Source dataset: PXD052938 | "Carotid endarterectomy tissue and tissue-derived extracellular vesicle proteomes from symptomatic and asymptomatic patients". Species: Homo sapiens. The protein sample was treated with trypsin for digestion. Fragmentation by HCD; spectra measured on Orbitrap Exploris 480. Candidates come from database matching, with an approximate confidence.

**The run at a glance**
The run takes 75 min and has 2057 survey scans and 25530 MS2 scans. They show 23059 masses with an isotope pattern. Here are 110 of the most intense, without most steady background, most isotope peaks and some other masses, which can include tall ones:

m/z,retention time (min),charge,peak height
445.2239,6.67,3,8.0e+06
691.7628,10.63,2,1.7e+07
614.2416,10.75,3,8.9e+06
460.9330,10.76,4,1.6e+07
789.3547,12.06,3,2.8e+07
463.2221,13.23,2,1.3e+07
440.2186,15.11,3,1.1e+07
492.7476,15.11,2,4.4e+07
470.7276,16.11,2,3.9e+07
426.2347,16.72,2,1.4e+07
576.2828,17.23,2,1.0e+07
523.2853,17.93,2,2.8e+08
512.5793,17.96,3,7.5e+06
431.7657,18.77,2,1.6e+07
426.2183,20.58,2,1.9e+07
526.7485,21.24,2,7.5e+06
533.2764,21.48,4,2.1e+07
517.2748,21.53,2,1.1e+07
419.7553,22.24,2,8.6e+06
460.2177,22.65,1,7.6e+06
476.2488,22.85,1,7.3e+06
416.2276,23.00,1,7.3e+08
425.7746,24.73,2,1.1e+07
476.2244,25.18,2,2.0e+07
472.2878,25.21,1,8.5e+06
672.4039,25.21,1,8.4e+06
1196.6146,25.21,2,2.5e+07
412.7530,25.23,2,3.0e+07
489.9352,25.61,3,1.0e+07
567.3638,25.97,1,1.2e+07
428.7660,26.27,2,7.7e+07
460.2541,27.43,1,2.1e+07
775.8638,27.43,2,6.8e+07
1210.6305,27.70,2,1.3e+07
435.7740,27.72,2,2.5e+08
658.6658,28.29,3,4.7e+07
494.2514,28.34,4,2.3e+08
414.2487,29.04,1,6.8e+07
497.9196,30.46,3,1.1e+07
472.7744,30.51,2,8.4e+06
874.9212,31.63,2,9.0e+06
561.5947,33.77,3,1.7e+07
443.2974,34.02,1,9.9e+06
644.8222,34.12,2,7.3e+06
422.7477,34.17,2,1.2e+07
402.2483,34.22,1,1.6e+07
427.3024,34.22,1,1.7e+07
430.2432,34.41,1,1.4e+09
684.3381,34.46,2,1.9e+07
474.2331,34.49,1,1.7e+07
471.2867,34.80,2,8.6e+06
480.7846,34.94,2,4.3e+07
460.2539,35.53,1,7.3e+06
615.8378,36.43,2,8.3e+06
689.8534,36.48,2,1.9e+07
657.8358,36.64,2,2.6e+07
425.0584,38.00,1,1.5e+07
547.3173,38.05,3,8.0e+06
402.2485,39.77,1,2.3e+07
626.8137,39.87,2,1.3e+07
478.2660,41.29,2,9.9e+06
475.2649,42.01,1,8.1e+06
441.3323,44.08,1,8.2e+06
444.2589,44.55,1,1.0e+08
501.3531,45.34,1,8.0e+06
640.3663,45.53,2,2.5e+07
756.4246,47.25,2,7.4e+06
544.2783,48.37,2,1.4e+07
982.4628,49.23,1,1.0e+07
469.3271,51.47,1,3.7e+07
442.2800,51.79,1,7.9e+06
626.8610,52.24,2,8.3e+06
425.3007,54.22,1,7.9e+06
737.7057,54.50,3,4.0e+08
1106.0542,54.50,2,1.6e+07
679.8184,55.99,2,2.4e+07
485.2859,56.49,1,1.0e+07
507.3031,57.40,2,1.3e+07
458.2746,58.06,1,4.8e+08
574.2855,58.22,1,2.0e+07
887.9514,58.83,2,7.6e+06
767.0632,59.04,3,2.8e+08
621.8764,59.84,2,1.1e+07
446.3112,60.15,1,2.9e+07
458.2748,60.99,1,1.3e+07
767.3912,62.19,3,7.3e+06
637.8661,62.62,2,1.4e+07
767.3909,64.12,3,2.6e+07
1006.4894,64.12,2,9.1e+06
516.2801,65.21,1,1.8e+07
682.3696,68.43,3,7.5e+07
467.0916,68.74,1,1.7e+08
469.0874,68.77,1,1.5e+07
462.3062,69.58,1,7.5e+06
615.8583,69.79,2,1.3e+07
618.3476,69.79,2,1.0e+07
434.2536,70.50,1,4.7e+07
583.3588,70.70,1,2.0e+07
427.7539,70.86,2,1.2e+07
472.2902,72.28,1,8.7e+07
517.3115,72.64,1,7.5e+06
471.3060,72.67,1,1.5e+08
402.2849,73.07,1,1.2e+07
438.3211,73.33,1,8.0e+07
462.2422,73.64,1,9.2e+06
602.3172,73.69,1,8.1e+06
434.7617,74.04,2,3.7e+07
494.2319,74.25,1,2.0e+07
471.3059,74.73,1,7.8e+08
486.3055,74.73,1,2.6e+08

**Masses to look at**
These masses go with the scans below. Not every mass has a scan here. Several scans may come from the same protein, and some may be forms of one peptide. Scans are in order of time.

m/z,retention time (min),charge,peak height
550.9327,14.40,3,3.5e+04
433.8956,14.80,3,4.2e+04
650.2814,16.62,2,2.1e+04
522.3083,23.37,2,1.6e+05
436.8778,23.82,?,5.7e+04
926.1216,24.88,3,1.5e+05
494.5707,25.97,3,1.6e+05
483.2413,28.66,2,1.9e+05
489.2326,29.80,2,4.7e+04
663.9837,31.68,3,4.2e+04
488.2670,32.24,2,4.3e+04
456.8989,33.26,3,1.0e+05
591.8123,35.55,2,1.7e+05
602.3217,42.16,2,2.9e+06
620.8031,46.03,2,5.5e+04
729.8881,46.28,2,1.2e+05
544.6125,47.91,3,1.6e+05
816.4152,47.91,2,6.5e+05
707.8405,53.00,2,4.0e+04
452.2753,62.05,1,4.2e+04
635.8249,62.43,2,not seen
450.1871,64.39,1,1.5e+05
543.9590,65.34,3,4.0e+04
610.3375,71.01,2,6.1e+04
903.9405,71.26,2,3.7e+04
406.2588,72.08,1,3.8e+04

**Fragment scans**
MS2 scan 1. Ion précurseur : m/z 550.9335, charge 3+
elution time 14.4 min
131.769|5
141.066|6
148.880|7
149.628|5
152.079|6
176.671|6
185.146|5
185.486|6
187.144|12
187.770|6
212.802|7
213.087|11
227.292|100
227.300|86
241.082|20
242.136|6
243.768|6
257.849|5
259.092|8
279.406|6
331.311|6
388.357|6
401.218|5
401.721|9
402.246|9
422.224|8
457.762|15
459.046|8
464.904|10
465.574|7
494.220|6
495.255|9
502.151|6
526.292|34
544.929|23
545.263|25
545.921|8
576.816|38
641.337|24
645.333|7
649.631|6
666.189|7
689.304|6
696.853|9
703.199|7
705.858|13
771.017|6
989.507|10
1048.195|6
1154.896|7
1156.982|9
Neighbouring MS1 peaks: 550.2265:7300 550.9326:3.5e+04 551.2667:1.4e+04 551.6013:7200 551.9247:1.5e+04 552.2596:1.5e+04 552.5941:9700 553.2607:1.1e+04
What it could be:
- (-17.03)-QEEETHIRNEQVR	0.99
Protein: Platelet-activating factor acetylhydrolase (PLA2G7, Q13093)
Ions assigned:
131.769|5 <?>
141.066|6 <?>
148.880|7 <?>
149.628|5 <?>
152.079|6 <?>
176.671|6 <?>
185.146|5 <?>
185.486|6 <?>
187.144|12 <?>
187.770|6 <?>
212.802|7 <?>
213.087|11 <a(2)>
227.292|100 <?>
227.300|86 <?>
241.082|20 <b(2)>
242.136|6 <?>
243.768|6 <?>
257.849|5 <?>
259.092|8 <?>
279.406|6 <?>
331.311|6 <?>
388.357|6 <?>
401.218|5 <y(6)(2+)>
401.721|9 <?>
402.246|9 <y(3)>
422.224|8 <?>
457.762|15 <y(7)(2+)>
459.046|8 <?>
464.904|10 <?>
465.574|7 <?>
494.220|6 <?>
495.255|9 <?>
502.151|6 <?>
526.292|34 <y(8)(2+)>
544.929|23 <parent-H2O(3+)>
545.263|25 <parent-H2O(3+)+i>
545.921|8 <?>
576.816|38 <y(9)(2+)>
641.337|24 <y(10)(2+)>
645.333|7 <y(5)>
649.631|6 <?>
666.189|7 <?>
689.304|6 <b(11)(2+)>
696.853|9 <y(11)-H2O(2+)>
703.199|7 <?>
705.858|13 <y(11)(2+)>
771.017|6 <?>
989.507|10 <?>
1048.195|6 <?>
1154.896|7 <?>
1156.982|9 <?>

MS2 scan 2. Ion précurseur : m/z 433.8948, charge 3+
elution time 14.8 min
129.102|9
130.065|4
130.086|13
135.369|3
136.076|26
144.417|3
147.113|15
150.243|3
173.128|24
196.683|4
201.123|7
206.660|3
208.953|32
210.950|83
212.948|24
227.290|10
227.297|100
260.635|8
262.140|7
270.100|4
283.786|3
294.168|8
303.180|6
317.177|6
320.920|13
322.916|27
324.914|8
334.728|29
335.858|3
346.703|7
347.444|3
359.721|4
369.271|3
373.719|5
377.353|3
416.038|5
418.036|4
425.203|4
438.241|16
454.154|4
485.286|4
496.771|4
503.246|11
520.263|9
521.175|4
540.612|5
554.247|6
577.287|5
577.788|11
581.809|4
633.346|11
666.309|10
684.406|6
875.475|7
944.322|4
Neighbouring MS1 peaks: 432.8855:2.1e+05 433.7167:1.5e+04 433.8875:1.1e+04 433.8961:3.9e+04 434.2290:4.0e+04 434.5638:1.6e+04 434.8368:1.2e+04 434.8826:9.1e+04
What it could be:
- HRPELIEYDK	0.99
Protein: Alpha-actinin-4 (ACTN4, O43707)
Ions assigned:
129.102|9 <y(1)-H2O>
130.065|4 <?>
130.086|13 <y(1)-NH3>
135.369|3 <?>
136.076|26 <Y immonium>
144.417|3 <?>
147.113|15 <y(1)>
150.243|3 <?>
173.128|24 <?>
196.683|4 <?>
201.123|7 <?>
206.660|3 <?>
208.953|32 <?>
210.950|83 <?>
212.948|24 <?>
227.290|10 <?>
227.297|100 <?>
260.635|8 <b(4)(2+)>
262.140|7 <y(2)>
270.100|4 <?>
283.786|3 <?>
294.168|8 <b(2)>
303.180|6 <?>
317.177|6 <b(5)(2+)>
320.920|13 <?>
322.916|27 <?>
324.914|8 <?>
334.728|29 <?>
335.858|3 <?>
346.703|7 <?>
347.444|3 <?>
359.721|4 <?>
369.271|3 <?>
373.719|5 <b(6)(2+)>
377.353|3 <?>
416.038|5 <?>
418.036|4 <?>
425.203|4 <y(3)>
438.241|16 <b(7)(2+)>
454.154|4 <?>
485.286|4 <?>
496.771|4 <?>
503.246|11 <?>
520.263|9 <b(4)>
521.175|4 <?>
540.612|5 <?>
554.247|6 <y(4)>
577.287|5 <b(9)(2+)>
577.788|11 <?>
581.809|4 <y(9)(2+)>
633.346|11 <b(5)>
666.309|10 <?>
684.406|6 <?>
875.475|7 <b(7)>
944.322|4 <?>

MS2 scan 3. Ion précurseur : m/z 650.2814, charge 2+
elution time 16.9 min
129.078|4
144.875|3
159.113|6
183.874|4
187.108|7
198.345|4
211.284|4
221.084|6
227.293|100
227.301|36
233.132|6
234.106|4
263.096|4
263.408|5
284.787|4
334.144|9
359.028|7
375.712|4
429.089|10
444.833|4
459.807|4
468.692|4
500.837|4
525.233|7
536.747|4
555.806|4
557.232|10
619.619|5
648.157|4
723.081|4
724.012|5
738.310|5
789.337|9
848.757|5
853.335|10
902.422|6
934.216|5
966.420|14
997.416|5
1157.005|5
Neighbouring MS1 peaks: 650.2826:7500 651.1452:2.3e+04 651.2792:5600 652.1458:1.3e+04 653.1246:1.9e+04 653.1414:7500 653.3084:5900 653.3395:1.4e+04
What it could be:
- SVM(+15.99)IDEDM(+15.99)TAR	0.90
Protein: Scaffold protein ILK (ILK, Q13418)
Ions assigned:
129.078|4 <?>
144.875|3 <?>
159.113|6 <a(2)>
183.874|4 <?>
187.108|7 <b(2)>
198.345|4 <?>
211.284|4 <?>
221.084|6 <?>
227.293|100 <?>
227.301|36 <?>
233.132|6 <?>
234.106|4 <?>
263.096|4 <?>
263.408|5 <?>
284.787|4 <?>
334.144|9 <b(3)>
359.028|7 <?>
375.712|4 <?>
429.089|10 <?>
444.833|4 <?>
459.807|4 <?>
468.692|4 <?>
500.837|4 <?>
525.233|7 <y(9)-CH4SO(2+)>
536.747|4 <?>
555.806|4 <?>
557.232|10 <y(9)(2+)>
619.619|5 <?>
648.157|4 <?>
723.081|4 <?>
724.012|5 <?>
738.310|5 <y(6)>
789.337|9 <y(7)-CH4SO>
848.757|5 <?>
853.335|10 <y(7)>
902.422|6 <y(8)-CH4SO>
934.216|5 <?>
966.420|14 <y(8)>
997.416|5 <?>
1157.005|5 <?>

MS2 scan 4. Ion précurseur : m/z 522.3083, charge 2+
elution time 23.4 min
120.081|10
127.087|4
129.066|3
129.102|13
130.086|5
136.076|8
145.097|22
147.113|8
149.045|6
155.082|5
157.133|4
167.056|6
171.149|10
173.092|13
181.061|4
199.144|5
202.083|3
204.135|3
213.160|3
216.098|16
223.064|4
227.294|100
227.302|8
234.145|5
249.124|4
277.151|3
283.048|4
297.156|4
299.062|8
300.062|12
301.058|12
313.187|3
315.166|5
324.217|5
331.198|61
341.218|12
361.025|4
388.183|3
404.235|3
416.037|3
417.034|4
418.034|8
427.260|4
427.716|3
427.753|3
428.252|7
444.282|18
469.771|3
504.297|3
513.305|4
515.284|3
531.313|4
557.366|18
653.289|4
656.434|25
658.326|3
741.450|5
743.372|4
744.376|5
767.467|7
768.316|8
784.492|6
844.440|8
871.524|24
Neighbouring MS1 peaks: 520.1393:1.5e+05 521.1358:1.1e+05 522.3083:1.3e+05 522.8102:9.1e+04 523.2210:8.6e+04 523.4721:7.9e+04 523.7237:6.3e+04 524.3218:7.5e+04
What it could be:
- ATSQVLLPSK	0.99
Protein: Immunoglobulin heavy constant mu (IGHM, P01871) (or a close relative)
Ions assigned:
120.081|10 <?>
127.087|4 <?>
129.066|3 <?>
129.102|13 <y(1)-H2O>
130.086|5 <y(1)-NH3>
136.076|8 <?>
145.097|22 <a(2)>
147.113|8 <y(1)>
149.045|6 <?>
155.082|5 <b(2)-H2O>
157.133|4 <?>
167.056|6 <?>
171.149|10 <?>
173.092|13 <b(2)>
181.061|4 <?>
199.144|5 <?>
202.083|3 <?>
204.135|3 <?>
213.160|3 <?>
216.098|16 <?>
223.064|4 <?>
227.294|100 <?>
227.302|8 <?>
234.145|5 <y(2)>
249.124|4 <?>
277.151|3 <?>
283.048|4 <?>
297.156|4 <int SQV-H2O>
299.062|8 <?>
300.062|12 <?>
301.058|12 <?>
313.187|3 <y(3)-H2O>
315.166|5 <int SQV>
324.217|5 <?>
331.198|61 <y(3)>
341.218|12 <int QVL>
361.025|4 <?>
388.183|3 <b(4)>
404.235|3 <?>
416.037|3 <?>
417.034|4 <?>
418.034|8 <?>
427.260|4 <?>
427.716|3 <?>
427.753|3 <y(8)-NH3(2+)>
428.252|7 <int SQVL>
444.282|18 <y(4)>
469.771|3 <?>
504.297|3 <?>
513.305|4 <parent-H2O(2+)>
515.284|3 <?>
531.313|4 <?>
557.366|18 <y(5)>
653.289|4 <?>
656.434|25 <y(6)>
658.326|3 <?>
741.450|5 <?>
743.372|4 <?>
744.376|5 <?>
767.467|7 <y(7)-NH3>
768.316|8 <?>
784.492|6 <y(7)>
844.440|8 <?>
871.524|24 <y(8)>

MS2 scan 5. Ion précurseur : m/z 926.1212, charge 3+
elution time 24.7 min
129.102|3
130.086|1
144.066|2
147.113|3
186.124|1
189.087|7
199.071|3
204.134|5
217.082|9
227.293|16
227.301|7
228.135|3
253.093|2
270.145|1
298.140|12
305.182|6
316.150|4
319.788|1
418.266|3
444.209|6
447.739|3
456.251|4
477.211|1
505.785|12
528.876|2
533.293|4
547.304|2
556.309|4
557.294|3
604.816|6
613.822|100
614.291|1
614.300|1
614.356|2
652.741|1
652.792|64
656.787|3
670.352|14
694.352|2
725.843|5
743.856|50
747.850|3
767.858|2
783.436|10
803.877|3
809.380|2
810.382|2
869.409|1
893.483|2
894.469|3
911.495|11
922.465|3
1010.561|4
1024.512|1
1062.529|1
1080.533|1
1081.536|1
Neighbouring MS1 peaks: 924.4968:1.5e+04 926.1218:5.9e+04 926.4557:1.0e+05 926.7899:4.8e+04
What it could be:
- GIEVVDVAAGGAHSAC(+57.02)VTAAGDLYTWGK as its M+1 isotope	0.55
- something else	0.45
Protein: E3 ubiquitin-protein ligase HERC2 (HERC2, O95714), if the peptide is right
Ions assigned:
129.102|3 <y(1)-H2O>
130.086|1 <y(1)-NH3>
144.066|2 <?>
147.113|3 <y(1)>
186.124|1 <y(2)-H2O>
189.087|7 <?>
199.071|3 <?>
204.134|5 <y(2)>
217.082|9 <?>
227.293|16 <?>
227.301|7 <?>
228.135|3 <?>
253.093|2 <?>
270.145|1 <?>
298.140|12 <?>
305.182|6 <?>
316.150|4 <?>
319.788|1 <?>
418.266|3 <?>
444.209|6 <?>
447.739|3 <?>
456.251|4 <?>
477.211|1 <?>
505.785|12 <?>
528.876|2 <?>
533.293|4 <?>
547.304|2 <?>
556.309|4 <?>
557.294|3 <?>
604.816|6 <?>
613.822|100 <?>
614.291|1 <?>
614.300|1 <?>
614.356|2 <?>
652.741|1 <?>
652.792|64 <?>
656.787|3 <?>
670.352|14 <?>
694.352|2 <?>
725.843|5 <?>
743.856|50 <?>
747.850|3 <b(16)(2+)>
767.858|2 <?>
783.436|10 <b(8)>
803.877|3 <?>
809.380|2 <?>
810.382|2 <?>
869.409|1 <?>
893.483|2 <b(10)-H2O>
894.469|3 <?>
911.495|11 <b(10)>
922.465|3 <?>
1010.561|4 <?>
1024.512|1 <?>
1062.529|1 <?>
1080.533|1 <?>
1081.536|1 <y(10)>

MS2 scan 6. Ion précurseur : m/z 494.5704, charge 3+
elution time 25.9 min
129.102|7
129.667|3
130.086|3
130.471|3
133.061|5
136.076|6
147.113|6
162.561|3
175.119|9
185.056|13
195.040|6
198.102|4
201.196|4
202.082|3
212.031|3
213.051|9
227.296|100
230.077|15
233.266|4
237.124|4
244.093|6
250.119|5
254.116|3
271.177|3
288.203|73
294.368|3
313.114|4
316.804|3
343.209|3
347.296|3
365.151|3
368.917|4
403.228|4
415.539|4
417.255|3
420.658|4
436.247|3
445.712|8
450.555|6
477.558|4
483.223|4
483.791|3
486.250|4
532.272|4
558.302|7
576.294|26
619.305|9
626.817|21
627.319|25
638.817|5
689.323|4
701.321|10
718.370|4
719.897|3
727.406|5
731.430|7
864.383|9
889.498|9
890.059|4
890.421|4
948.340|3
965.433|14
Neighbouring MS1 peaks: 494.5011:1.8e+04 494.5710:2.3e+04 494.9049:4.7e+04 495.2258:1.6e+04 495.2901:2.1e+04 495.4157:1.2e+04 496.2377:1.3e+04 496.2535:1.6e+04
What it could be:
- DNTYNRVSEDLR	0.99
Protein: Fibrinogen alpha chain (FGA, P02671)
Ions assigned:
129.102|7 <?>
129.667|3 <?>
130.086|3 <?>
130.471|3 <?>
133.061|5 <?>
136.076|6 <Y immonium>
147.113|6 <?>
162.561|3 <?>
175.119|9 <y(1)>
185.056|13 <?>
195.040|6 <?>
198.102|4 <?>
201.196|4 <?>
202.082|3 <a(2)>
212.031|3 <?>
213.051|9 <b(2)-NH3>
227.296|100 <?>
230.077|15 <b(2)>
233.266|4 <?>
237.124|4 <?>
244.093|6 <?>
250.119|5 <?>
254.116|3 <?>
271.177|3 <y(2)-NH3>
288.203|73 <y(2)>
294.368|3 <?>
313.114|4 <b(3)-H2O>
316.804|3 <?>
343.209|3 <int RVS>
347.296|3 <?>
365.151|3 <?>
368.917|4 <?>
403.228|4 <y(3)>
415.539|4 <?>
417.255|3 <?>
420.658|4 <?>
436.247|3 <?>
445.712|8 <?>
450.555|6 <?>
477.558|4 <?>
483.223|4 <?>
483.791|3 <?>
486.250|4 <y(8)-NH3(2+)>
532.272|4 <y(4)>
558.302|7 <?>
576.294|26 <y(9)(2+)>
619.305|9 <y(5)>
626.817|21 <y(10)(2+)>
627.319|25 <y(10)(2+)+i>
638.817|5 <?>
689.323|4 <?>
701.321|10 <?>
718.370|4 <y(6)>
719.897|3 <?>
727.406|5 <?>
731.430|7 <?>
864.383|9 <?>
889.498|9 <?>
890.059|4 <?>
890.421|4 <?>
948.340|3 <?>
965.433|14 <?>

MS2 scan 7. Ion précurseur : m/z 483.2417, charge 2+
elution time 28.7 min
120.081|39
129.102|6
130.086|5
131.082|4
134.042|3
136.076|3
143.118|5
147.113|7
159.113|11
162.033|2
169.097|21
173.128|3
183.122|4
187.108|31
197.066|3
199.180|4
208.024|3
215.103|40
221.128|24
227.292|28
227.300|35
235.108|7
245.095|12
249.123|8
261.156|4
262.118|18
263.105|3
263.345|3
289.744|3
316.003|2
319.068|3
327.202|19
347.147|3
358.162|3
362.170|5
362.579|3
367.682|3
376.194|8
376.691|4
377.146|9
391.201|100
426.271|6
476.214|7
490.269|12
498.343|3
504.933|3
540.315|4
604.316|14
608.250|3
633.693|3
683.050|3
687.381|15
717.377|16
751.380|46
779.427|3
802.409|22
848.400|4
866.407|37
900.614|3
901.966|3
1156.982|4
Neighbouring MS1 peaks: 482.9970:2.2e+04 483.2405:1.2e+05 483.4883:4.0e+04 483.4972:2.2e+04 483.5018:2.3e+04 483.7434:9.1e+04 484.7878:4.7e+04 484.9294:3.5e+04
What it could be:
- VDFNVPM(+15.99)K	0.99
Protein: Phosphoglycerate kinase 1 (PGK1, P00558) (or a close relative)
Ions assigned:
120.081|39 <F immonium>
129.102|6 <y(1)-H2O>
130.086|5 <y(1)-NH3>
131.082|4 <?>
134.042|3 <?>
136.076|3 <?>
143.118|5 <?>
147.113|7 <y(1)>
159.113|11 <?>
162.033|2 <?>
169.097|21 <?>
173.128|3 <?>
183.122|4 <?>
187.108|31 <a(2)>
197.066|3 <?>
199.180|4 <?>
208.024|3 <?>
215.103|40 <b(2)>
221.128|24 <?>
227.292|28 <?>
227.300|35 <?>
235.108|7 <int DF-CO>
245.095|12 <int PM(+15.99)>
249.123|8 <?>
261.156|4 <?>
262.118|18 <int FN>
263.105|3 <int DF>
263.345|3 <?>
289.744|3 <?>
316.003|2 <?>
319.068|3 <?>
327.202|19 <y(3)-CH4SO>
347.147|3 <?>
358.162|3 <?>
362.170|5 <b(3)>
362.579|3 <?>
367.682|3 <y(6)-NH3(2+)>
376.194|8 <y(6)(2+)>
376.691|4 <?>
377.146|9 <int DFN>
391.201|100 <y(3)>
426.271|6 <y(4)-CH4SO>
476.214|7 <b(4)>
490.269|12 <y(4)>
498.343|3 <?>
504.933|3 <?>
540.315|4 <y(5)-CH4SO>
604.316|14 <y(5)>
608.250|3 <?>
633.693|3 <?>
683.050|3 <?>
687.381|15 <y(6)-CH4SO>
717.377|16 <?>
751.380|46 <y(6)>
779.427|3 <?>
802.409|22 <y(7)-CH4SO>
848.400|4 <y(7)-H2O>
866.407|37 <y(7)>
900.614|3 <?>
901.966|3 <?>
1156.982|4 <?>

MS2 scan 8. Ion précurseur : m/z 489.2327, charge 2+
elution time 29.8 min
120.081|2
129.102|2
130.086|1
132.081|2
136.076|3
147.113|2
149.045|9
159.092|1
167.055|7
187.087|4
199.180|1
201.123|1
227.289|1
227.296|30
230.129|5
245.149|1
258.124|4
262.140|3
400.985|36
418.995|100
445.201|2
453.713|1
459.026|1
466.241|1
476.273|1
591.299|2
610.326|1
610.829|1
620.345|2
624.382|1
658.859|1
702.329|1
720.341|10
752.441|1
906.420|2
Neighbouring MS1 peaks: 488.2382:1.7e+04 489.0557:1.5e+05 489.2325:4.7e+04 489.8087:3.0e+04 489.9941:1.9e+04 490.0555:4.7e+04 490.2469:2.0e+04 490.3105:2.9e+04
What it could be:
- AWEDTLDK	0.90
Protein: Extracellular matrix protein 1 (ECM1, Q16610)
Ions assigned:
120.081|2 <?>
129.102|2 <y(1)-H2O>
130.086|1 <y(1)-NH3>
132.081|2 <?>
136.076|3 <?>
147.113|2 <y(1)>
149.045|9 <?>
159.092|1 <W immonium>
167.055|7 <?>
187.087|4 <?>
199.180|1 <?>
201.123|1 <?>
227.289|1 <?>
227.296|30 <?>
230.129|5 <a(2)>
245.149|1 <?>
258.124|4 <b(2)>
262.140|3 <y(2)>
400.985|36 <?>
418.995|100 <?>
445.201|2 <y(7)-NH3(2+)>
453.713|1 <y(7)(2+)>
459.026|1 <?>
466.241|1 <?>
476.273|1 <y(4)>
591.299|2 <y(5)>
610.326|1 <?>
610.829|1 <?>
620.345|2 <?>
624.382|1 <?>
658.859|1 <?>
702.329|1 <y(6)-H2O>
720.341|10 <y(6)>
752.441|1 <?>
906.420|2 <y(7)>

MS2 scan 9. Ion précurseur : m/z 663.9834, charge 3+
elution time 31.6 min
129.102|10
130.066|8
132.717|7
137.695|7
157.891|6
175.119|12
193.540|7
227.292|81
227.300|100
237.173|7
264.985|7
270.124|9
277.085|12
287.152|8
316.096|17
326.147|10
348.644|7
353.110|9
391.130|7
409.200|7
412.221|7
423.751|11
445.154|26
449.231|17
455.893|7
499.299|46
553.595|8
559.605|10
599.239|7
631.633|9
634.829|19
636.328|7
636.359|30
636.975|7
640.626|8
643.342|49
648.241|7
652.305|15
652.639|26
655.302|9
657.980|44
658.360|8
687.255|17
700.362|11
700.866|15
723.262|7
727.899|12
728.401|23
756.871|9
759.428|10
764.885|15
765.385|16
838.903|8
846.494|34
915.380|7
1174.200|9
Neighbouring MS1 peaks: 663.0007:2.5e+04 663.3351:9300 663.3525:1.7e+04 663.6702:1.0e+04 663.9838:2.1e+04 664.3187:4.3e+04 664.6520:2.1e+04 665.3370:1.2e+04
What it could be:
- QWM(+15.99)ENPNNNPIHPNLR	0.90
Protein: Aminopeptidase N (ANPEP, P15144)
Ions assigned:
129.102|10 <?>
130.066|8 <?>
132.717|7 <?>
137.695|7 <?>
157.891|6 <?>
175.119|12 <y(1)>
193.540|7 <?>
227.292|81 <?>
227.300|100 <?>
237.173|7 <?>
264.985|7 <?>
270.124|9 <?>
277.085|12 <?>
287.152|8 <a(2)>
316.096|17 <?>
326.147|10 <int NPN>
348.644|7 <?>
353.110|9 <?>
391.130|7 <int M(+15.99)EN>
409.200|7 <?>
412.221|7 <?>
423.751|11 <y(7)(2+)>
445.154|26 <b(3)-NH3>
449.231|17 <?>
455.893|7 <?>
499.299|46 <y(4)>
553.595|8 <?>
559.605|10 <?>
599.239|7 <?>
631.633|9 <?>
634.829|19 <y(11)-NH3(2+)>
636.328|7 <?>
636.359|30 <y(5)>
636.975|7 <?>
640.626|8 <?>
643.342|49 <y(11)(2+)>
648.241|7 <?>
652.305|15 <?>
652.639|26 <?>
655.302|9 <?>
657.980|44 <parent-H2O(3+)>
658.360|8 <?>
687.255|17 <b(5)-H2O>
700.362|11 <y(12)(2+)>
700.866|15 <y(12)(2+)+i>
723.262|7 <?>
727.899|12 <?>
728.401|23 <?>
756.871|9 <?>
759.428|10 <?>
764.885|15 <y(13)(2+)>
765.385|16 <y(13)(2+)+i>
838.903|8 <?>
846.494|34 <y(7)>
915.380|7 <?>
1174.200|9 <?>

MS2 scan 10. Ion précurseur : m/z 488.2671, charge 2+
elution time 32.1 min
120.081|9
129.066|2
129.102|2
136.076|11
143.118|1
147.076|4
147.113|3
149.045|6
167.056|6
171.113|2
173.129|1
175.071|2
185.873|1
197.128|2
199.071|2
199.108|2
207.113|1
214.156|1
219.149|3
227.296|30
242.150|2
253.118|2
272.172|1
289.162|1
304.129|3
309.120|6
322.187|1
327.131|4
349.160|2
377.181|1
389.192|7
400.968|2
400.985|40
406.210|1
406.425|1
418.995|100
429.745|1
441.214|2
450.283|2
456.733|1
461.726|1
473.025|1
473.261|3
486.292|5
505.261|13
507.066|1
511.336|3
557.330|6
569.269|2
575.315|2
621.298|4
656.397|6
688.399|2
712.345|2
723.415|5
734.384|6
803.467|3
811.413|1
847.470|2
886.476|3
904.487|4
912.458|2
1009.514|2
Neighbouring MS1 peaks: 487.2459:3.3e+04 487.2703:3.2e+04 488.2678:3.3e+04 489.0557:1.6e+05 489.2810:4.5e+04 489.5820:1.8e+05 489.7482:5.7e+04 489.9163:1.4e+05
What it could be:
- AGLLRPDYA	0.90
Protein: N-acetylmuramoyl-L-alanine amidase (PGLYRP2, Q96PD5)
Ions assigned:
120.081|9 <?>
129.066|2 <b(2)>
129.102|2 <?>
136.076|11 <Y immonium>
143.118|1 <?>
147.076|4 <?>
147.113|3 <?>
149.045|6 <?>
167.056|6 <?>
171.113|2 <?>
173.129|1 <?>
175.071|2 <?>
185.873|1 <?>
197.128|2 <?>
199.071|2 <?>
199.108|2 <?>
207.113|1 <?>
214.156|1 <a(3)>
219.149|3 <?>
227.296|30 <?>
242.150|2 <b(3)>
253.118|2 <y(2)>
272.172|1 <?>
289.162|1 <?>
304.129|3 <?>
309.120|6 <?>
322.187|1 <?>
327.131|4 <?>
349.160|2 <?>
377.181|1 <?>
389.192|7 <?>
400.968|2 <?>
400.985|40 <?>
406.210|1 <?>
406.425|1 <?>
418.995|100 <?>
429.745|1 <?>
441.214|2 <?>
450.283|2 <?>
456.733|1 <?>
461.726|1 <?>
473.025|1 <?>
473.261|3 <?>
486.292|5 <?>
505.261|13 <?>
507.066|1 <?>
511.336|3 <b(5)>
557.330|6 <?>
569.269|2 <?>
575.315|2 <?>
621.298|4 <y(5)>
656.397|6 <?>
688.399|2 <?>
712.345|2 <?>
723.415|5 <b(7)>
734.384|6 <y(6)>
803.467|3 <?>
811.413|1 <?>
847.470|2 <y(7)>
886.476|3 <b(8)>
904.487|4 <y(8)>
912.458|2 <?>
1009.514|2 <?>

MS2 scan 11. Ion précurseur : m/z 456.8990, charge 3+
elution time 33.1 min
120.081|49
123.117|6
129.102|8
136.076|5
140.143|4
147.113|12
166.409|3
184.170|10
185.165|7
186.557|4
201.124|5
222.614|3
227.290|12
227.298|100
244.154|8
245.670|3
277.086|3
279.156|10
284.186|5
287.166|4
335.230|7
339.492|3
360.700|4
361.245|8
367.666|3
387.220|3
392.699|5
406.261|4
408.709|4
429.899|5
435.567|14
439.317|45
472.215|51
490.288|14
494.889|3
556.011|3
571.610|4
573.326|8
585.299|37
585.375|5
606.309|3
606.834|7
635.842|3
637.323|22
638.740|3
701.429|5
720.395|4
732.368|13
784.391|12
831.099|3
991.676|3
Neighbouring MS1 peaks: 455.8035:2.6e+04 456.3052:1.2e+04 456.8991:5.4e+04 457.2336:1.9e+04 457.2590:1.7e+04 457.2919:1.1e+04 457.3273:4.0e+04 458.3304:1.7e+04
What it could be:
- AREDIFM(+15.99)ETLK	0.99
Protein: Zinc-alpha-2-glycoprotein (AZGP1, P25311)
Ions assigned:
120.081|49 <F immonium>
123.117|6 <?>
129.102|8 <y(1)-H2O>
136.076|5 <?>
140.143|4 <?>
147.113|12 <y(1)>
166.409|3 <?>
184.170|10 <?>
185.165|7 <?>
186.557|4 <?>
201.124|5 <?>
222.614|3 <?>
227.290|12 <?>
227.298|100 <?>
244.154|8 <?>
245.670|3 <?>
277.086|3 <?>
279.156|10 <?>
284.186|5 <?>
287.166|4 <?>
335.230|7 <?>
339.492|3 <?>
360.700|4 <y(6)-CH4SO(2+)>
361.245|8 <y(3)>
367.666|3 <?>
387.220|3 <?>
392.699|5 <y(6)(2+)>
406.261|4 <?>
408.709|4 <?>
429.899|5 <?>
435.567|14 <parent-CH4SO(3+)>
439.317|45 <?>
472.215|51 <b(4)>
490.288|14 <y(4)>
494.889|3 <?>
556.011|3 <?>
571.610|4 <?>
573.326|8 <y(5)-CH4SO>
585.299|37 <b(5)>
585.375|5 <?>
606.309|3 <?>
606.834|7 <?>
635.842|3 <?>
637.323|22 <y(5)>
638.740|3 <?>
701.429|5 <?>
720.395|4 <y(6)-CH4SO>
732.368|13 <b(6)>
784.391|12 <y(6)>
831.099|3 <?>
991.676|3 <?>

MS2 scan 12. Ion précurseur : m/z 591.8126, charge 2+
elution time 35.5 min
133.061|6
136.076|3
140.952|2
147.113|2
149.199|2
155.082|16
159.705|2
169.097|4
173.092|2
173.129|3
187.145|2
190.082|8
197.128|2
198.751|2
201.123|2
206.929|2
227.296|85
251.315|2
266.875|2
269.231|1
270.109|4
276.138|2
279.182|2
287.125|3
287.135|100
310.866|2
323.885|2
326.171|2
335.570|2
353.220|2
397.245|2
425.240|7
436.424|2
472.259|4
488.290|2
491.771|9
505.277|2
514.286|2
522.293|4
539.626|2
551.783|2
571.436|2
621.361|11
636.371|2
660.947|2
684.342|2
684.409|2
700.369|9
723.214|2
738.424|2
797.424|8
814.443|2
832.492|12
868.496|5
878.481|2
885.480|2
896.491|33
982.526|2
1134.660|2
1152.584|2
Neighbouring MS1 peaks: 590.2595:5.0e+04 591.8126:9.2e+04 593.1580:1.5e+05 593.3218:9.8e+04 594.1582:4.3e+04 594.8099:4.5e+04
What it could be:
- M(+15.99)KPVPDLVPGN	0.98
Protein: Fibrinogen alpha chain (FGA, P02671)
Ions assigned:
133.061|6 <y(1)>
136.076|3 <?>
140.952|2 <?>
147.113|2 <?>
149.199|2 <?>
155.082|16 <int PG>
159.705|2 <?>
169.097|4 <?>
173.092|2 <?>
173.129|3 <?>
187.145|2 <?>
190.082|8 <y(2)>
197.128|2 <int PV>
198.751|2 <?>
201.123|2 <?>
206.929|2 <?>
227.296|85 <?>
251.315|2 <?>
266.875|2 <?>
269.231|1 <?>
270.109|4 <y(3)-NH3>
276.138|2 <b(2)>
279.182|2 <?>
287.125|3 <?>
287.135|100 <y(3)>
310.866|2 <?>
323.885|2 <?>
326.171|2 <int PDL>
335.570|2 <?>
353.220|2 <?>
397.245|2 <?>
425.240|7 <int VPDL>
436.424|2 <?>
472.259|4 <b(4)>
488.290|2 <?>
491.771|9 <?>
505.277|2 <?>
514.286|2 <?>
522.293|4 <int PVPDL>
539.626|2 <?>
551.783|2 <?>
571.436|2 <?>
621.361|11 <int PVPDLV>
636.371|2 <?>
660.947|2 <?>
684.342|2 <b(6)>
684.409|2 <?>
700.369|9 <?>
723.214|2 <?>
738.424|2 <?>
797.424|8 <b(7)>
814.443|2 <?>
832.492|12 <b(8)-CH4SO>
868.496|5 <a(8)>
878.481|2 <b(8)-H2O>
885.480|2 <?>
896.491|33 <b(8)>
982.526|2 <?>
1134.660|2 <?>
1152.584|2 <?>

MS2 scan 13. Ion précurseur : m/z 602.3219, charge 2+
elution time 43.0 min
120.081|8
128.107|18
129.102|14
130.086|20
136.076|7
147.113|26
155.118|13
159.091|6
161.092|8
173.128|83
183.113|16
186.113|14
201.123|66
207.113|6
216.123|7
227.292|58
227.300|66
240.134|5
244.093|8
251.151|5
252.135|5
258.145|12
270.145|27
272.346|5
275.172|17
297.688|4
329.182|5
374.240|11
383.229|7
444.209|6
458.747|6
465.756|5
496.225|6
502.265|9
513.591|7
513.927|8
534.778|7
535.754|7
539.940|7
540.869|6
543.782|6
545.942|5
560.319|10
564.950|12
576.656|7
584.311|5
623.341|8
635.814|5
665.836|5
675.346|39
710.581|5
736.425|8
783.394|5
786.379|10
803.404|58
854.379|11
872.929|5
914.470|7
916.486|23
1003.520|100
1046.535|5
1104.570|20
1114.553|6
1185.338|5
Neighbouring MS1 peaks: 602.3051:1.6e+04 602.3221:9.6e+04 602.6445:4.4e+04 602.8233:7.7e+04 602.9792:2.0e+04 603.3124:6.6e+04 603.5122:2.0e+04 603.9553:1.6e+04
What it could be:
- VTSIQDWVQK	0.99
Protein: Haptoglobin (HP, P00738)
Ions assigned:
120.081|8 <?>
128.107|18 <?>
129.102|14 <y(1)-H2O>
130.086|20 <y(1)-NH3>
136.076|7 <?>
147.113|26 <y(1)>
155.118|13 <?>
159.091|6 <W immonium>
161.092|8 <?>
173.128|83 <a(2)>
183.113|16 <b(2)-H2O>
186.113|14 <?>
201.123|66 <b(2)>
207.113|6 <?>
216.123|7 <?>
227.292|58 <?>
227.300|66 <?>
240.134|5 <?>
244.093|8 <int QD>
251.151|5 <?>
252.135|5 <?>
258.145|12 <y(2)-NH3>
270.145|27 <b(3)-H2O>
272.346|5 <?>
275.172|17 <y(2)>
297.688|4 <?>
329.182|5 <int SIQ>
374.240|11 <y(3)>
383.229|7 <b(4)-H2O>
444.209|6 <int SIQD>
458.747|6 <y(7)(2+)>
465.756|5 <?>
496.225|6 <?>
502.265|9 <y(8)(2+)>
513.591|7 <?>
513.927|8 <?>
534.778|7 <?>
535.754|7 <?>
539.940|7 <?>
540.869|6 <?>
543.782|6 <y(9)-H2O(2+)>
545.942|5 <?>
560.319|10 <y(4)>
564.950|12 <?>
576.656|7 <?>
584.311|5 <?>
623.341|8 <?>
635.814|5 <?>
665.836|5 <?>
675.346|39 <y(5)>
710.581|5 <?>
736.425|8 <?>
783.394|5 <?>
786.379|10 <y(6)-NH3>
803.404|58 <y(6)>
854.379|11 <?>
872.929|5 <?>
914.470|7 <?>
916.486|23 <y(7)>
1003.520|100 <y(8)>
1046.535|5 <?>
1104.570|20 <y(9)>
1114.553|6 <?>
1185.338|5 <?>

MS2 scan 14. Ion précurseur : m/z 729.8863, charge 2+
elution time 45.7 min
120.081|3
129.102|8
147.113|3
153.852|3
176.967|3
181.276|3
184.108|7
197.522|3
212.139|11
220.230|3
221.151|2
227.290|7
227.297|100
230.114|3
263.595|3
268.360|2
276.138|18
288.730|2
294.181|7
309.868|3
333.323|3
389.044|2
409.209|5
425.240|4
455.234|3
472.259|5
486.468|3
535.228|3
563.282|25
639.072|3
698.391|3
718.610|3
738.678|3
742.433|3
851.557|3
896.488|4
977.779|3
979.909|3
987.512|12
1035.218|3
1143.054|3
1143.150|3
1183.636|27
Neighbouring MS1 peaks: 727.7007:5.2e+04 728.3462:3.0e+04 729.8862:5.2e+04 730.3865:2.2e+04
Compared with scan 12, this peptide measures about 276.15 Da heavier. Shared peaks include that scan's b(2), b(4) and b(8). Shifted by that mass: scan 12's y(1) to 409.209 (y(3) here), y(3) to 563.282 (y(5) here).
What it could be:
- M(+15.99)KPVPDLVPGN(+0.98)FK	0.98
Protein: Fibrinogen alpha chain (FGA, P02671)
Ions assigned:
120.081|3 <F immonium>
129.102|8 <y(1)-H2O>
147.113|3 <y(1)>
153.852|3 <?>
176.967|3 <?>
181.276|3 <?>
184.108|7 <?>
197.522|3 <?>
212.139|11 <b(2)-CH4SO>
220.230|3 <?>
221.151|2 <?>
227.290|7 <?>
227.297|100 <?>
230.114|3 <?>
263.595|3 <?>
268.360|2 <?>
276.138|18 <b(2)>
288.730|2 <?>
294.181|7 <y(2)>
309.868|3 <?>
333.323|3 <?>
389.044|2 <?>
409.209|5 <y(3)>
425.240|4 <int VPDL>
455.234|3 <b(4)-NH3>
472.259|5 <b(4)>
486.468|3 <?>
535.228|3 <?>
563.282|25 <y(5)>
639.072|3 <?>
698.391|3 <?>
718.610|3 <?>
738.678|3 <?>
742.433|3 <?>
851.557|3 <?>
896.488|4 <b(8)>
977.779|3 <?>
979.909|3 <?>
987.512|12 <y(9)>
1035.218|3 <?>
1143.054|3 <?>
1143.150|3 <?>
1183.636|27 <y(11)>

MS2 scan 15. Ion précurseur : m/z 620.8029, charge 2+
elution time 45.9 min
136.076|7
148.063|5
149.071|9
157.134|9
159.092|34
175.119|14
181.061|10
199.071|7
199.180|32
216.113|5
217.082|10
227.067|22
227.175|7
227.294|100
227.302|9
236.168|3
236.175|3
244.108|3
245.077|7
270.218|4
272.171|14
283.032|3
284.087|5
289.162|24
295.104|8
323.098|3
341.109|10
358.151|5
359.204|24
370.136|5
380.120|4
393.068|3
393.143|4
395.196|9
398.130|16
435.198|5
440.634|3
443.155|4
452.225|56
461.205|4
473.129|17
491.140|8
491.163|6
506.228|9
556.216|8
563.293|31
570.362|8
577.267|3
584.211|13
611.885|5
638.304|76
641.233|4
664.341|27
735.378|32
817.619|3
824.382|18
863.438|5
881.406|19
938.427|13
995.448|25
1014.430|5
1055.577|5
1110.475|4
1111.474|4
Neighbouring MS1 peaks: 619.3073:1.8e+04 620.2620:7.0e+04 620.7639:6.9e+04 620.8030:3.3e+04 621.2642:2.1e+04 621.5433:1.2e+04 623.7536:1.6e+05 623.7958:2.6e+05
What it could be:
- LIC(+47.98)QATGFSPR	0.90
Protein: Immunoglobulin heavy constant mu (IGHM, P01871) (or a close relative)
Ions assigned:
136.076|7 <?>
148.063|5 <?>
149.071|9 <?>
157.134|9 <?>
159.092|34 <?>
175.119|14 <y(1)>
181.061|10 <?>
199.071|7 <?>
199.180|32 <a(2)>
216.113|5 <?>
217.082|10 <?>
227.067|22 <?>
227.175|7 <b(2)>
227.294|100 <?>
227.302|9 <?>
236.168|3 <?>
236.175|3 <?>
244.108|3 <?>
245.077|7 <?>
270.218|4 <?>
272.171|14 <y(2)>
283.032|3 <?>
284.087|5 <?>
289.162|24 <?>
295.104|8 <?>
323.098|3 <?>
341.109|10 <?>
358.151|5 <?>
359.204|24 <y(3)>
370.136|5 <?>
380.120|4 <?>
393.068|3 <?>
393.143|4 <int IC(+47.98)Q>
395.196|9 <?>
398.130|16 <?>
435.198|5 <?>
440.634|3 <?>
443.155|4 <?>
452.225|56 <?>
461.205|4 <?>
473.129|17 <?>
491.140|8 <?>
491.163|6 <?>
506.228|9 <b(4)>
556.216|8 <?>
563.293|31 <y(5)>
570.362|8 <?>
577.267|3 <b(5)>
584.211|13 <?>
611.885|5 <?>
638.304|76 <?>
641.233|4 <?>
664.341|27 <y(6)>
735.378|32 <y(7)>
817.619|3 <?>
824.382|18 <?>
863.438|5 <y(8)>
881.406|19 <?>
938.427|13 <?>
995.448|25 <?>
1014.430|5 <y(9)>
1055.577|5 <?>
1110.475|4 <?>
1111.474|4 <?>

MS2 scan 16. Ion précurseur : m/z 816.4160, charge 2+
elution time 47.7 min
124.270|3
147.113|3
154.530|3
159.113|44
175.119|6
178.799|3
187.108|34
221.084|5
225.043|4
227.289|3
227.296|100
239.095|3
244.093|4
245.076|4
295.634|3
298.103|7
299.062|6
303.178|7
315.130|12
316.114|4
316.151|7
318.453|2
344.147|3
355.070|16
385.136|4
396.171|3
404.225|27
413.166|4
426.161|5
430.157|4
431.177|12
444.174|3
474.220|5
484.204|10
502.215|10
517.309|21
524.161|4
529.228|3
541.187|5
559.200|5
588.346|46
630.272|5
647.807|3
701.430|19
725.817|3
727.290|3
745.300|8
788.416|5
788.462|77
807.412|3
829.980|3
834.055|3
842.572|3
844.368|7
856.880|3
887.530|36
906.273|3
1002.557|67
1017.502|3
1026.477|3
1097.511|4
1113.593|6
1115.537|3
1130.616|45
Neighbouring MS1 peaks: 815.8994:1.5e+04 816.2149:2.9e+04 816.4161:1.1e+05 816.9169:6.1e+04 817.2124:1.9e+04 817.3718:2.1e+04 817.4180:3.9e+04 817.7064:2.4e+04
What it could be:
- SVEDAQDVSLALTQR	0.99
Protein: Collagen alpha-3(VI) chain (COL6A3, P12111)
Ions assigned:
124.270|3 <?>
147.113|3 <?>
154.530|3 <?>
159.113|44 <a(2)>
175.119|6 <y(1)>
178.799|3 <?>
187.108|34 <b(2)>
221.084|5 <?>
225.043|4 <?>
227.289|3 <?>
227.296|100 <?>
239.095|3 <?>
244.093|4 <int QD>
245.076|4 <int ED>
295.634|3 <?>
298.103|7 <int EDA-H2O>
299.062|6 <?>
303.178|7 <y(2)>
315.130|12 <int DAQ>
316.114|4 <int EDA>
316.151|7 <b(3)>
318.453|2 <?>
344.147|3 <int VED>
355.070|16 <?>
385.136|4 <?>
396.171|3 <?>
404.225|27 <y(3)>
413.166|4 <b(4)-H2O>
426.161|5 <?>
430.157|4 <int DAQD>
431.177|12 <b(4)>
444.174|3 <int EDAQ>
474.220|5 <a(5)>
484.204|10 <b(5)-H2O>
502.215|10 <b(5)>
517.309|21 <y(4)>
524.161|4 <?>
529.228|3 <?>
541.187|5 <?>
559.200|5 <?>
588.346|46 <y(5)>
630.272|5 <b(6)>
647.807|3 <?>
701.430|19 <y(6)>
725.817|3 <?>
727.290|3 <b(7)-H2O>
745.300|8 <b(7)>
788.416|5 <?>
788.462|77 <y(7)>
807.412|3 <parent-H2O(2+)>
829.980|3 <?>
834.055|3 <?>
842.572|3 <?>
844.368|7 <b(8)>
856.880|3 <?>
887.530|36 <y(8)>
906.273|3 <?>
1002.557|67 <y(9)>
1017.502|3 <?>
1026.477|3 <b(10)-H2O>
1097.511|4 <b(11)-H2O>
1113.593|6 <y(10)-NH3>
1115.537|3 <?>
1130.616|45 <y(10)>

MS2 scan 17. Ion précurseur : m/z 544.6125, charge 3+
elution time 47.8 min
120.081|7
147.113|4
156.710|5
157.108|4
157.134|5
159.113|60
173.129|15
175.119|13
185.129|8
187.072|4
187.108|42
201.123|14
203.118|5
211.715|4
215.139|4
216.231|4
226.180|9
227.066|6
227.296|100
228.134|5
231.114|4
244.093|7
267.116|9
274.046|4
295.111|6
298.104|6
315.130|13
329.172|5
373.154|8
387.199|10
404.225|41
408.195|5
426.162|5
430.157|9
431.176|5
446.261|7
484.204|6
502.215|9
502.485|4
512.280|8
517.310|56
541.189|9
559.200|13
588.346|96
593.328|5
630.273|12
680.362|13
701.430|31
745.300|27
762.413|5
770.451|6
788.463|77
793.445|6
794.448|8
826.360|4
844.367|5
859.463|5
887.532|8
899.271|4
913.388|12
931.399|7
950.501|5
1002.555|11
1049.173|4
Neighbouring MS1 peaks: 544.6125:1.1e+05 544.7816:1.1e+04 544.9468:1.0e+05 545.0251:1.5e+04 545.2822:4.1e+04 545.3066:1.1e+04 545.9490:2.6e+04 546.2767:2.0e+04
The same neutral mass as scan 16, at another charge and at about the same time. Recurring here: that scan's y(1), y(3), y(4), y(5), y(6), y(7), y(8) and y(9).
What it could be:
- SVEDAQDVSLALTQR	0.99
Protein: Collagen alpha-3(VI) chain (COL6A3, P12111)
Ions assigned:
120.081|7 <?>
147.113|4 <?>
156.710|5 <?>
157.108|4 <y(1)-H2O>
157.134|5 <int LA-CO>
159.113|60 <a(2)>
173.129|15 <int SL-CO>
175.119|13 <y(1)>
185.129|8 <int LA>
187.072|4 <int DA>
187.108|42 <b(2)>
201.123|14 <int SL>
203.118|5 <?>
211.715|4 <?>
215.139|4 <int LT>
216.231|4 <?>
226.180|9 <?>
227.066|6 <?>
227.296|100 <?>
228.134|5 <?>
231.114|4 <?>
244.093|7 <int QD>
267.116|9 <?>
274.046|4 <?>
295.111|6 <?>
298.104|6 <?>
315.130|13 <int DAQ>
329.172|5 <?>
373.154|8 <?>
387.199|10 <y(3)-NH3>
404.225|41 <y(3)>
408.195|5 <?>
426.162|5 <?>
430.157|9 <int DAQD>
431.176|5 <b(4)>
446.261|7 <?>
484.204|6 <b(5)-H2O>
502.215|9 <b(5)>
502.485|4 <?>
512.280|8 <?>
517.310|56 <y(4)>
541.189|9 <?>
559.200|13 <?>
588.346|96 <y(5)>
593.328|5 <?>
630.273|12 <b(6)>
680.362|13 <?>
701.430|31 <y(6)>
745.300|27 <b(7)>
762.413|5 <?>
770.451|6 <y(7)-H2O>
788.463|77 <y(7)>
793.445|6 <?>
794.448|8 <?>
826.360|4 <b(8)-H2O>
844.367|5 <b(8)>
859.463|5 <?>
887.532|8 <y(8)>
899.271|4 <?>
913.388|12 <b(9)-H2O>
931.399|7 <b(9)>
950.501|5 <?>
1002.555|11 <y(9)>
1049.173|4 <?>

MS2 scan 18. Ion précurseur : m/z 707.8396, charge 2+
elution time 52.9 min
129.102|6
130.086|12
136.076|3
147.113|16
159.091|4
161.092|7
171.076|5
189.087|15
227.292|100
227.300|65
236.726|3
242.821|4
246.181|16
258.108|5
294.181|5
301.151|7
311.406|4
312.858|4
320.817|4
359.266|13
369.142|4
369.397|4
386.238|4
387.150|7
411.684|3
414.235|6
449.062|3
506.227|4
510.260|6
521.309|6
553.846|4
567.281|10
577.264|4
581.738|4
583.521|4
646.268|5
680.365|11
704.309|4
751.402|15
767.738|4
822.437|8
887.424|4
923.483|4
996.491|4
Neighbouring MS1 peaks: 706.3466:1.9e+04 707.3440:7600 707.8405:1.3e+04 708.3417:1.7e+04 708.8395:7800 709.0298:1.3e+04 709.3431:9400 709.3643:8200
What it could be:
- STSESTAALGC(+47.98)LVK	0.90
Protein: Immunoglobulin heavy constant gamma 2 (IGHG2, P01859) (or a close relative)
Ions assigned:
129.102|6 <y(1)-H2O>
130.086|12 <y(1)-NH3>
136.076|3 <?>
147.113|16 <y(1)>
159.091|4 <?>
161.092|7 <a(2)>
171.076|5 <b(2)-H2O>
189.087|15 <b(2)>
227.292|100 <?>
227.300|65 <?>
236.726|3 <?>
242.821|4 <?>
246.181|16 <y(2)>
258.108|5 <b(3)-H2O>
294.181|5 <?>
301.151|7 <?>
311.406|4 <?>
312.858|4 <?>
320.817|4 <?>
359.266|13 <y(3)>
369.142|4 <?>
369.397|4 <?>
386.238|4 <?>
387.150|7 <b(4)-H2O>
411.684|3 <?>
414.235|6 <?>
449.062|3 <?>
506.227|4 <?>
510.260|6 <y(4)>
521.309|6 <?>
553.846|4 <?>
567.281|10 <y(5)>
577.264|4 <?>
581.738|4 <?>
583.521|4 <?>
646.268|5 <b(7)-H2O>
680.365|11 <y(6)>
704.309|4 <?>
751.402|15 <y(7)>
767.738|4 <?>
822.437|8 <y(8)>
887.424|4 <?>
923.483|4 <y(9)>
996.491|4 <?>

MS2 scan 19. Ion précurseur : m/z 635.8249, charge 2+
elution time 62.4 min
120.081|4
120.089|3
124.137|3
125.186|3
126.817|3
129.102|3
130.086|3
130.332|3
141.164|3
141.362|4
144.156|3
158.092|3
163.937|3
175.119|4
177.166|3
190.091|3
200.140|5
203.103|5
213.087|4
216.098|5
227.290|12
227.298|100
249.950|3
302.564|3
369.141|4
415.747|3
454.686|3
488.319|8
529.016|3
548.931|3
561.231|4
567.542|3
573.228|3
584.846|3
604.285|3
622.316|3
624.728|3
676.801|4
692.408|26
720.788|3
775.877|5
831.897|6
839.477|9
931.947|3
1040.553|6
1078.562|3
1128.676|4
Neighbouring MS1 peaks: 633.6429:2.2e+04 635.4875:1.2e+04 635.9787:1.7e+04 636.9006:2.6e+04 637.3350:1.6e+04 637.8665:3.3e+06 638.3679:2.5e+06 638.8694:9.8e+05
What it could be:
- ETSNFGFSLLR	0.99
Protein: Protein Z-dependent protease inhibitor (SERPINA10, Q9UK55)
Ions assigned:
120.081|4 <F immonium>
120.089|3 <?>
124.137|3 <?>
125.186|3 <?>
126.817|3 <?>
129.102|3 <?>
130.086|3 <?>
130.332|3 <?>
141.164|3 <?>
141.362|4 <?>
144.156|3 <?>
158.092|3 <y(1)-NH3>
163.937|3 <?>
175.119|4 <y(1)>
177.166|3 <?>
190.091|3 <?>
200.140|5 <?>
203.103|5 <a(2)>
213.087|4 <b(2)-H2O>
216.098|5 <?>
227.290|12 <?>
227.298|100 <?>
249.950|3 <?>
302.564|3 <?>
369.141|4 <?>
415.747|3 <?>
454.686|3 <?>
488.319|8 <y(4)>
529.016|3 <?>
548.931|3 <?>
561.231|4 <b(5)-H2O>
567.542|3 <?>
573.228|3 <?>
584.846|3 <?>
604.285|3 <?>
622.316|3 <?>
624.728|3 <?>
676.801|4 <?>
692.408|26 <y(6)>
720.788|3 <?>
775.877|5 <?>
831.897|6 <?>
839.477|9 <y(7)>
931.947|3 <?>
1040.553|6 <y(9)>
1078.562|3 <?>
1128.676|4 <?>

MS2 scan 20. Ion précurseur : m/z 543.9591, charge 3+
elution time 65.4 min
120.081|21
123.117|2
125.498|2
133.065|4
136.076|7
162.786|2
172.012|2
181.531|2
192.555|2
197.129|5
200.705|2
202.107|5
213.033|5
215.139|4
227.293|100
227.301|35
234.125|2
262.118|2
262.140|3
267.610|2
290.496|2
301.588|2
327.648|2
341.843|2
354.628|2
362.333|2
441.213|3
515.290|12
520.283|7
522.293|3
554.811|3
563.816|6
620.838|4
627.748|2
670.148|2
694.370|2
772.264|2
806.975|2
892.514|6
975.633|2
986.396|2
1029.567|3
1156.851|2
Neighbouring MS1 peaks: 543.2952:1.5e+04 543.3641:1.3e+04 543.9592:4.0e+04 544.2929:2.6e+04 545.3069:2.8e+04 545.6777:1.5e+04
What it could be:
- ELFNPHGISIFIDK	0.99
Protein: Serum paraoxonase/lactonase 3 (PON3, Q15166)
Ions assigned:
120.081|21 <F immonium>
123.117|2 <?>
125.498|2 <?>
133.065|4 <?>
136.076|7 <?>
162.786|2 <?>
172.012|2 <?>
181.531|2 <?>
192.555|2 <?>
197.129|5 <?>
200.705|2 <?>
202.107|5 <?>
213.033|5 <?>
215.139|4 <a(2)>
227.293|100 <?>
227.301|35 <?>
234.125|2 <?>
262.118|2 <?>
262.140|3 <y(2)>
267.610|2 <?>
290.496|2 <?>
301.588|2 <?>
327.648|2 <?>
341.843|2 <?>
354.628|2 <?>
362.333|2 <?>
441.213|3 <?>
515.290|12 <y(9)(2+)>
520.283|7 <?>
522.293|3 <y(4)>
554.811|3 <y(10)-H2O(2+)>
563.816|6 <y(10)(2+)>
620.838|4 <y(11)(2+)>
627.748|2 <?>
670.148|2 <?>
694.370|2 <y(12)(2+)>
772.264|2 <?>
806.975|2 <?>
892.514|6 <y(8)>
975.633|2 <?>
986.396|2 <?>
1029.567|3 <y(9)>
1156.851|2 <?>

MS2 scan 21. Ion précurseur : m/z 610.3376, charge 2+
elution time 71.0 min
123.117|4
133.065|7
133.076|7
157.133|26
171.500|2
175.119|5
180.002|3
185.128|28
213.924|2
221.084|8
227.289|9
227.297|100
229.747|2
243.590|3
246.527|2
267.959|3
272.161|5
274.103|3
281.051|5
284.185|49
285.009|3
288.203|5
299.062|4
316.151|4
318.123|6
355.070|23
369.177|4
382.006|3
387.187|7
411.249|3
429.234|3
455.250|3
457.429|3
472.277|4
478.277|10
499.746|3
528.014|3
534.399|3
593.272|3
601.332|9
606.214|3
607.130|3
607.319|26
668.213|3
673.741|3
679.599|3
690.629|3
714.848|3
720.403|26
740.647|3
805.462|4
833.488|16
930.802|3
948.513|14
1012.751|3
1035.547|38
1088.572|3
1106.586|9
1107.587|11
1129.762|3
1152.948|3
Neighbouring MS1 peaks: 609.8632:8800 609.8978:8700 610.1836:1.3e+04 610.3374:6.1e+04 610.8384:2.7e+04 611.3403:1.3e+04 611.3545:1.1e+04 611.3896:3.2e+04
What it could be:
- LASDLLEW(+3.99)IR	0.90
Protein: Alpha-actinin-4 (ACTN4, O43707) (or a close relative)
Ions assigned:
123.117|4 <?>
133.065|7 <?>
133.076|7 <?>
157.133|26 <a(2)>
171.500|2 <?>
175.119|5 <y(1)>
180.002|3 <?>
185.128|28 <b(2)>
213.924|2 <?>
221.084|8 <?>
227.289|9 <?>
227.297|100 <?>
229.747|2 <?>
243.590|3 <?>
246.527|2 <?>
267.959|3 <?>
272.161|5 <b(3)>
274.103|3 <int ASD>
281.051|5 <?>
284.185|49 <?>
285.009|3 <?>
288.203|5 <y(2)>
299.062|4 <?>
316.151|4 <int SDL>
318.123|6 <?>
355.070|23 <?>
369.177|4 <b(4)-H2O>
382.006|3 <?>
387.187|7 <b(4)>
411.249|3 <?>
429.234|3 <int SDLL>
455.250|3 <?>
457.429|3 <?>
472.277|4 <?>
478.277|10 <y(3)>
499.746|3 <?>
528.014|3 <?>
534.399|3 <?>
593.272|3 <?>
601.332|9 <parent-H2O(2+)>
606.214|3 <?>
607.130|3 <?>
607.319|26 <y(4)>
668.213|3 <?>
673.741|3 <?>
679.599|3 <?>
690.629|3 <?>
714.848|3 <?>
720.403|26 <y(5)>
740.647|3 <?>
805.462|4 <?>
833.488|16 <y(6)>
930.802|3 <?>
948.513|14 <y(7)>
1012.751|3 <?>
1035.547|38 <y(8)>
1088.572|3 <y(9)-H2O>
1106.586|9 <y(9)>
1107.587|11 <y(9)+i>
1129.762|3 <?>
1152.948|3 <?>

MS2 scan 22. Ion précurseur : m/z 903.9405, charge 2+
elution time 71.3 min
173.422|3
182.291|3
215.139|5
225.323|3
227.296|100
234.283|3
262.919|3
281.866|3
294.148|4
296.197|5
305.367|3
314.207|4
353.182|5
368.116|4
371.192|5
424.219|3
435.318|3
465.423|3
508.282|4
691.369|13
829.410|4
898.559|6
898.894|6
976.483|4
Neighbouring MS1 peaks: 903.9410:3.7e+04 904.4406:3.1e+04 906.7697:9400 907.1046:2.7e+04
What it could be:
- EIQAQNFFSSFTLM(+15.99)K	0.90
Protein: N-acetyl-D-glucosamine kinase (NAGK, Q9UJ70)
Ions assigned:
173.422|3 <?>
182.291|3 <?>
215.139|5 <a(2)>
225.323|3 <?>
227.296|100 <?>
234.283|3 <?>
262.919|3 <?>
281.866|3 <?>
294.148|4 <y(2)>
296.197|5 <?>
305.367|3 <?>
314.207|4 <?>
353.182|5 <b(3)-H2O>
368.116|4 <?>
371.192|5 <b(3)>
424.219|3 <b(4)-H2O>
435.318|3 <?>
465.423|3 <?>
508.282|4 <y(4)>
691.369|13 <?>
829.410|4 <y(7)>
898.559|6 <?>
898.894|6 <?>
976.483|4 <y(8)>

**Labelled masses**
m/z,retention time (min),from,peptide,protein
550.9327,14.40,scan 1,(-17.03)-QEEETHIRNEQVR,PLA2G7
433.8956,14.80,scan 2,HRPELIEYDK,ACTN4
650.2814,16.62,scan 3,SVM(+15.99)IDEDM(+15.99)TAR,ILK
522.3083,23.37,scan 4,ATSQVLLPSK,IGHM (or a close relative)
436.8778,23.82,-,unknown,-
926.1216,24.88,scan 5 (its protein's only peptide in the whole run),GIEVVDVAAGGAHSAC(+57.02)VTAAGDLYTWGK as its M+1 isotope (uncertain),"HERC2, if the peptide is right (rests on one peptide)"
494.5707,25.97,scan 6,DNTYNRVSEDLR,FGA
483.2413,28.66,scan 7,VDFNVPM(+15.99)K,PGK1 (or a close relative)
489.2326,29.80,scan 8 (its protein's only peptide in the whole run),AWEDTLDK,ECM1 (rests on one peptide)
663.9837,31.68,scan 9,QWM(+15.99)ENPNNNPIHPNLR,ANPEP
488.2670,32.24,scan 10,AGLLRPDYA,PGLYRP2
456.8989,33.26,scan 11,AREDIFM(+15.99)ETLK,AZGP1
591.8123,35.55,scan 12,M(+15.99)KPVPDLVPGN,FGA
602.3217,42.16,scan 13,VTSIQDWVQK,HP
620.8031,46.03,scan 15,LIC(+47.98)QATGFSPR,IGHM (or a close relative)
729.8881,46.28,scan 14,M(+15.99)KPVPDLVPGN(+0.98)FK,FGA
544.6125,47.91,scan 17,SVEDAQDVSLALTQR,COL6A3
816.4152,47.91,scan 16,SVEDAQDVSLALTQR,COL6A3
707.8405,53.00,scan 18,STSESTAALGC(+47.98)LVK,IGHG2 (or a close relative)
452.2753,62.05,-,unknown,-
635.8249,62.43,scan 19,ETSNFGFSLLR,SERPINA10
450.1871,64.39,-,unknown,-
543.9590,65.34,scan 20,ELFNPHGISIFIDK,PON3
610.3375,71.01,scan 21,LASDLLEW(+3.99)IR,ACTN4 (or a close relative)
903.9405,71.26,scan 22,EIQAQNFFSSFTLM(+15.99)K,NAGK
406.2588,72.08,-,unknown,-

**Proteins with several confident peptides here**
- Scans 2 and 21: 2 peptides of Alpha-actinin-4 (ACTN4, O43707). These scans cover residues 205-214 and 301-310 of its 911 residues. 1 of the peptides could also come from a close relative.
- Scans 4 and 15: 2 peptides of Immunoglobulin heavy constant mu (IGHM, P01871). These scans cover residues 67-76 and 132-142 of its 474 residues. Each could also come from a close relative.
- Scans 6, 12 and 14: 3 peptides of Fibrinogen alpha chain (FGA, P02671). These scans cover residues 124-135 and 226-238 of its 866 residues.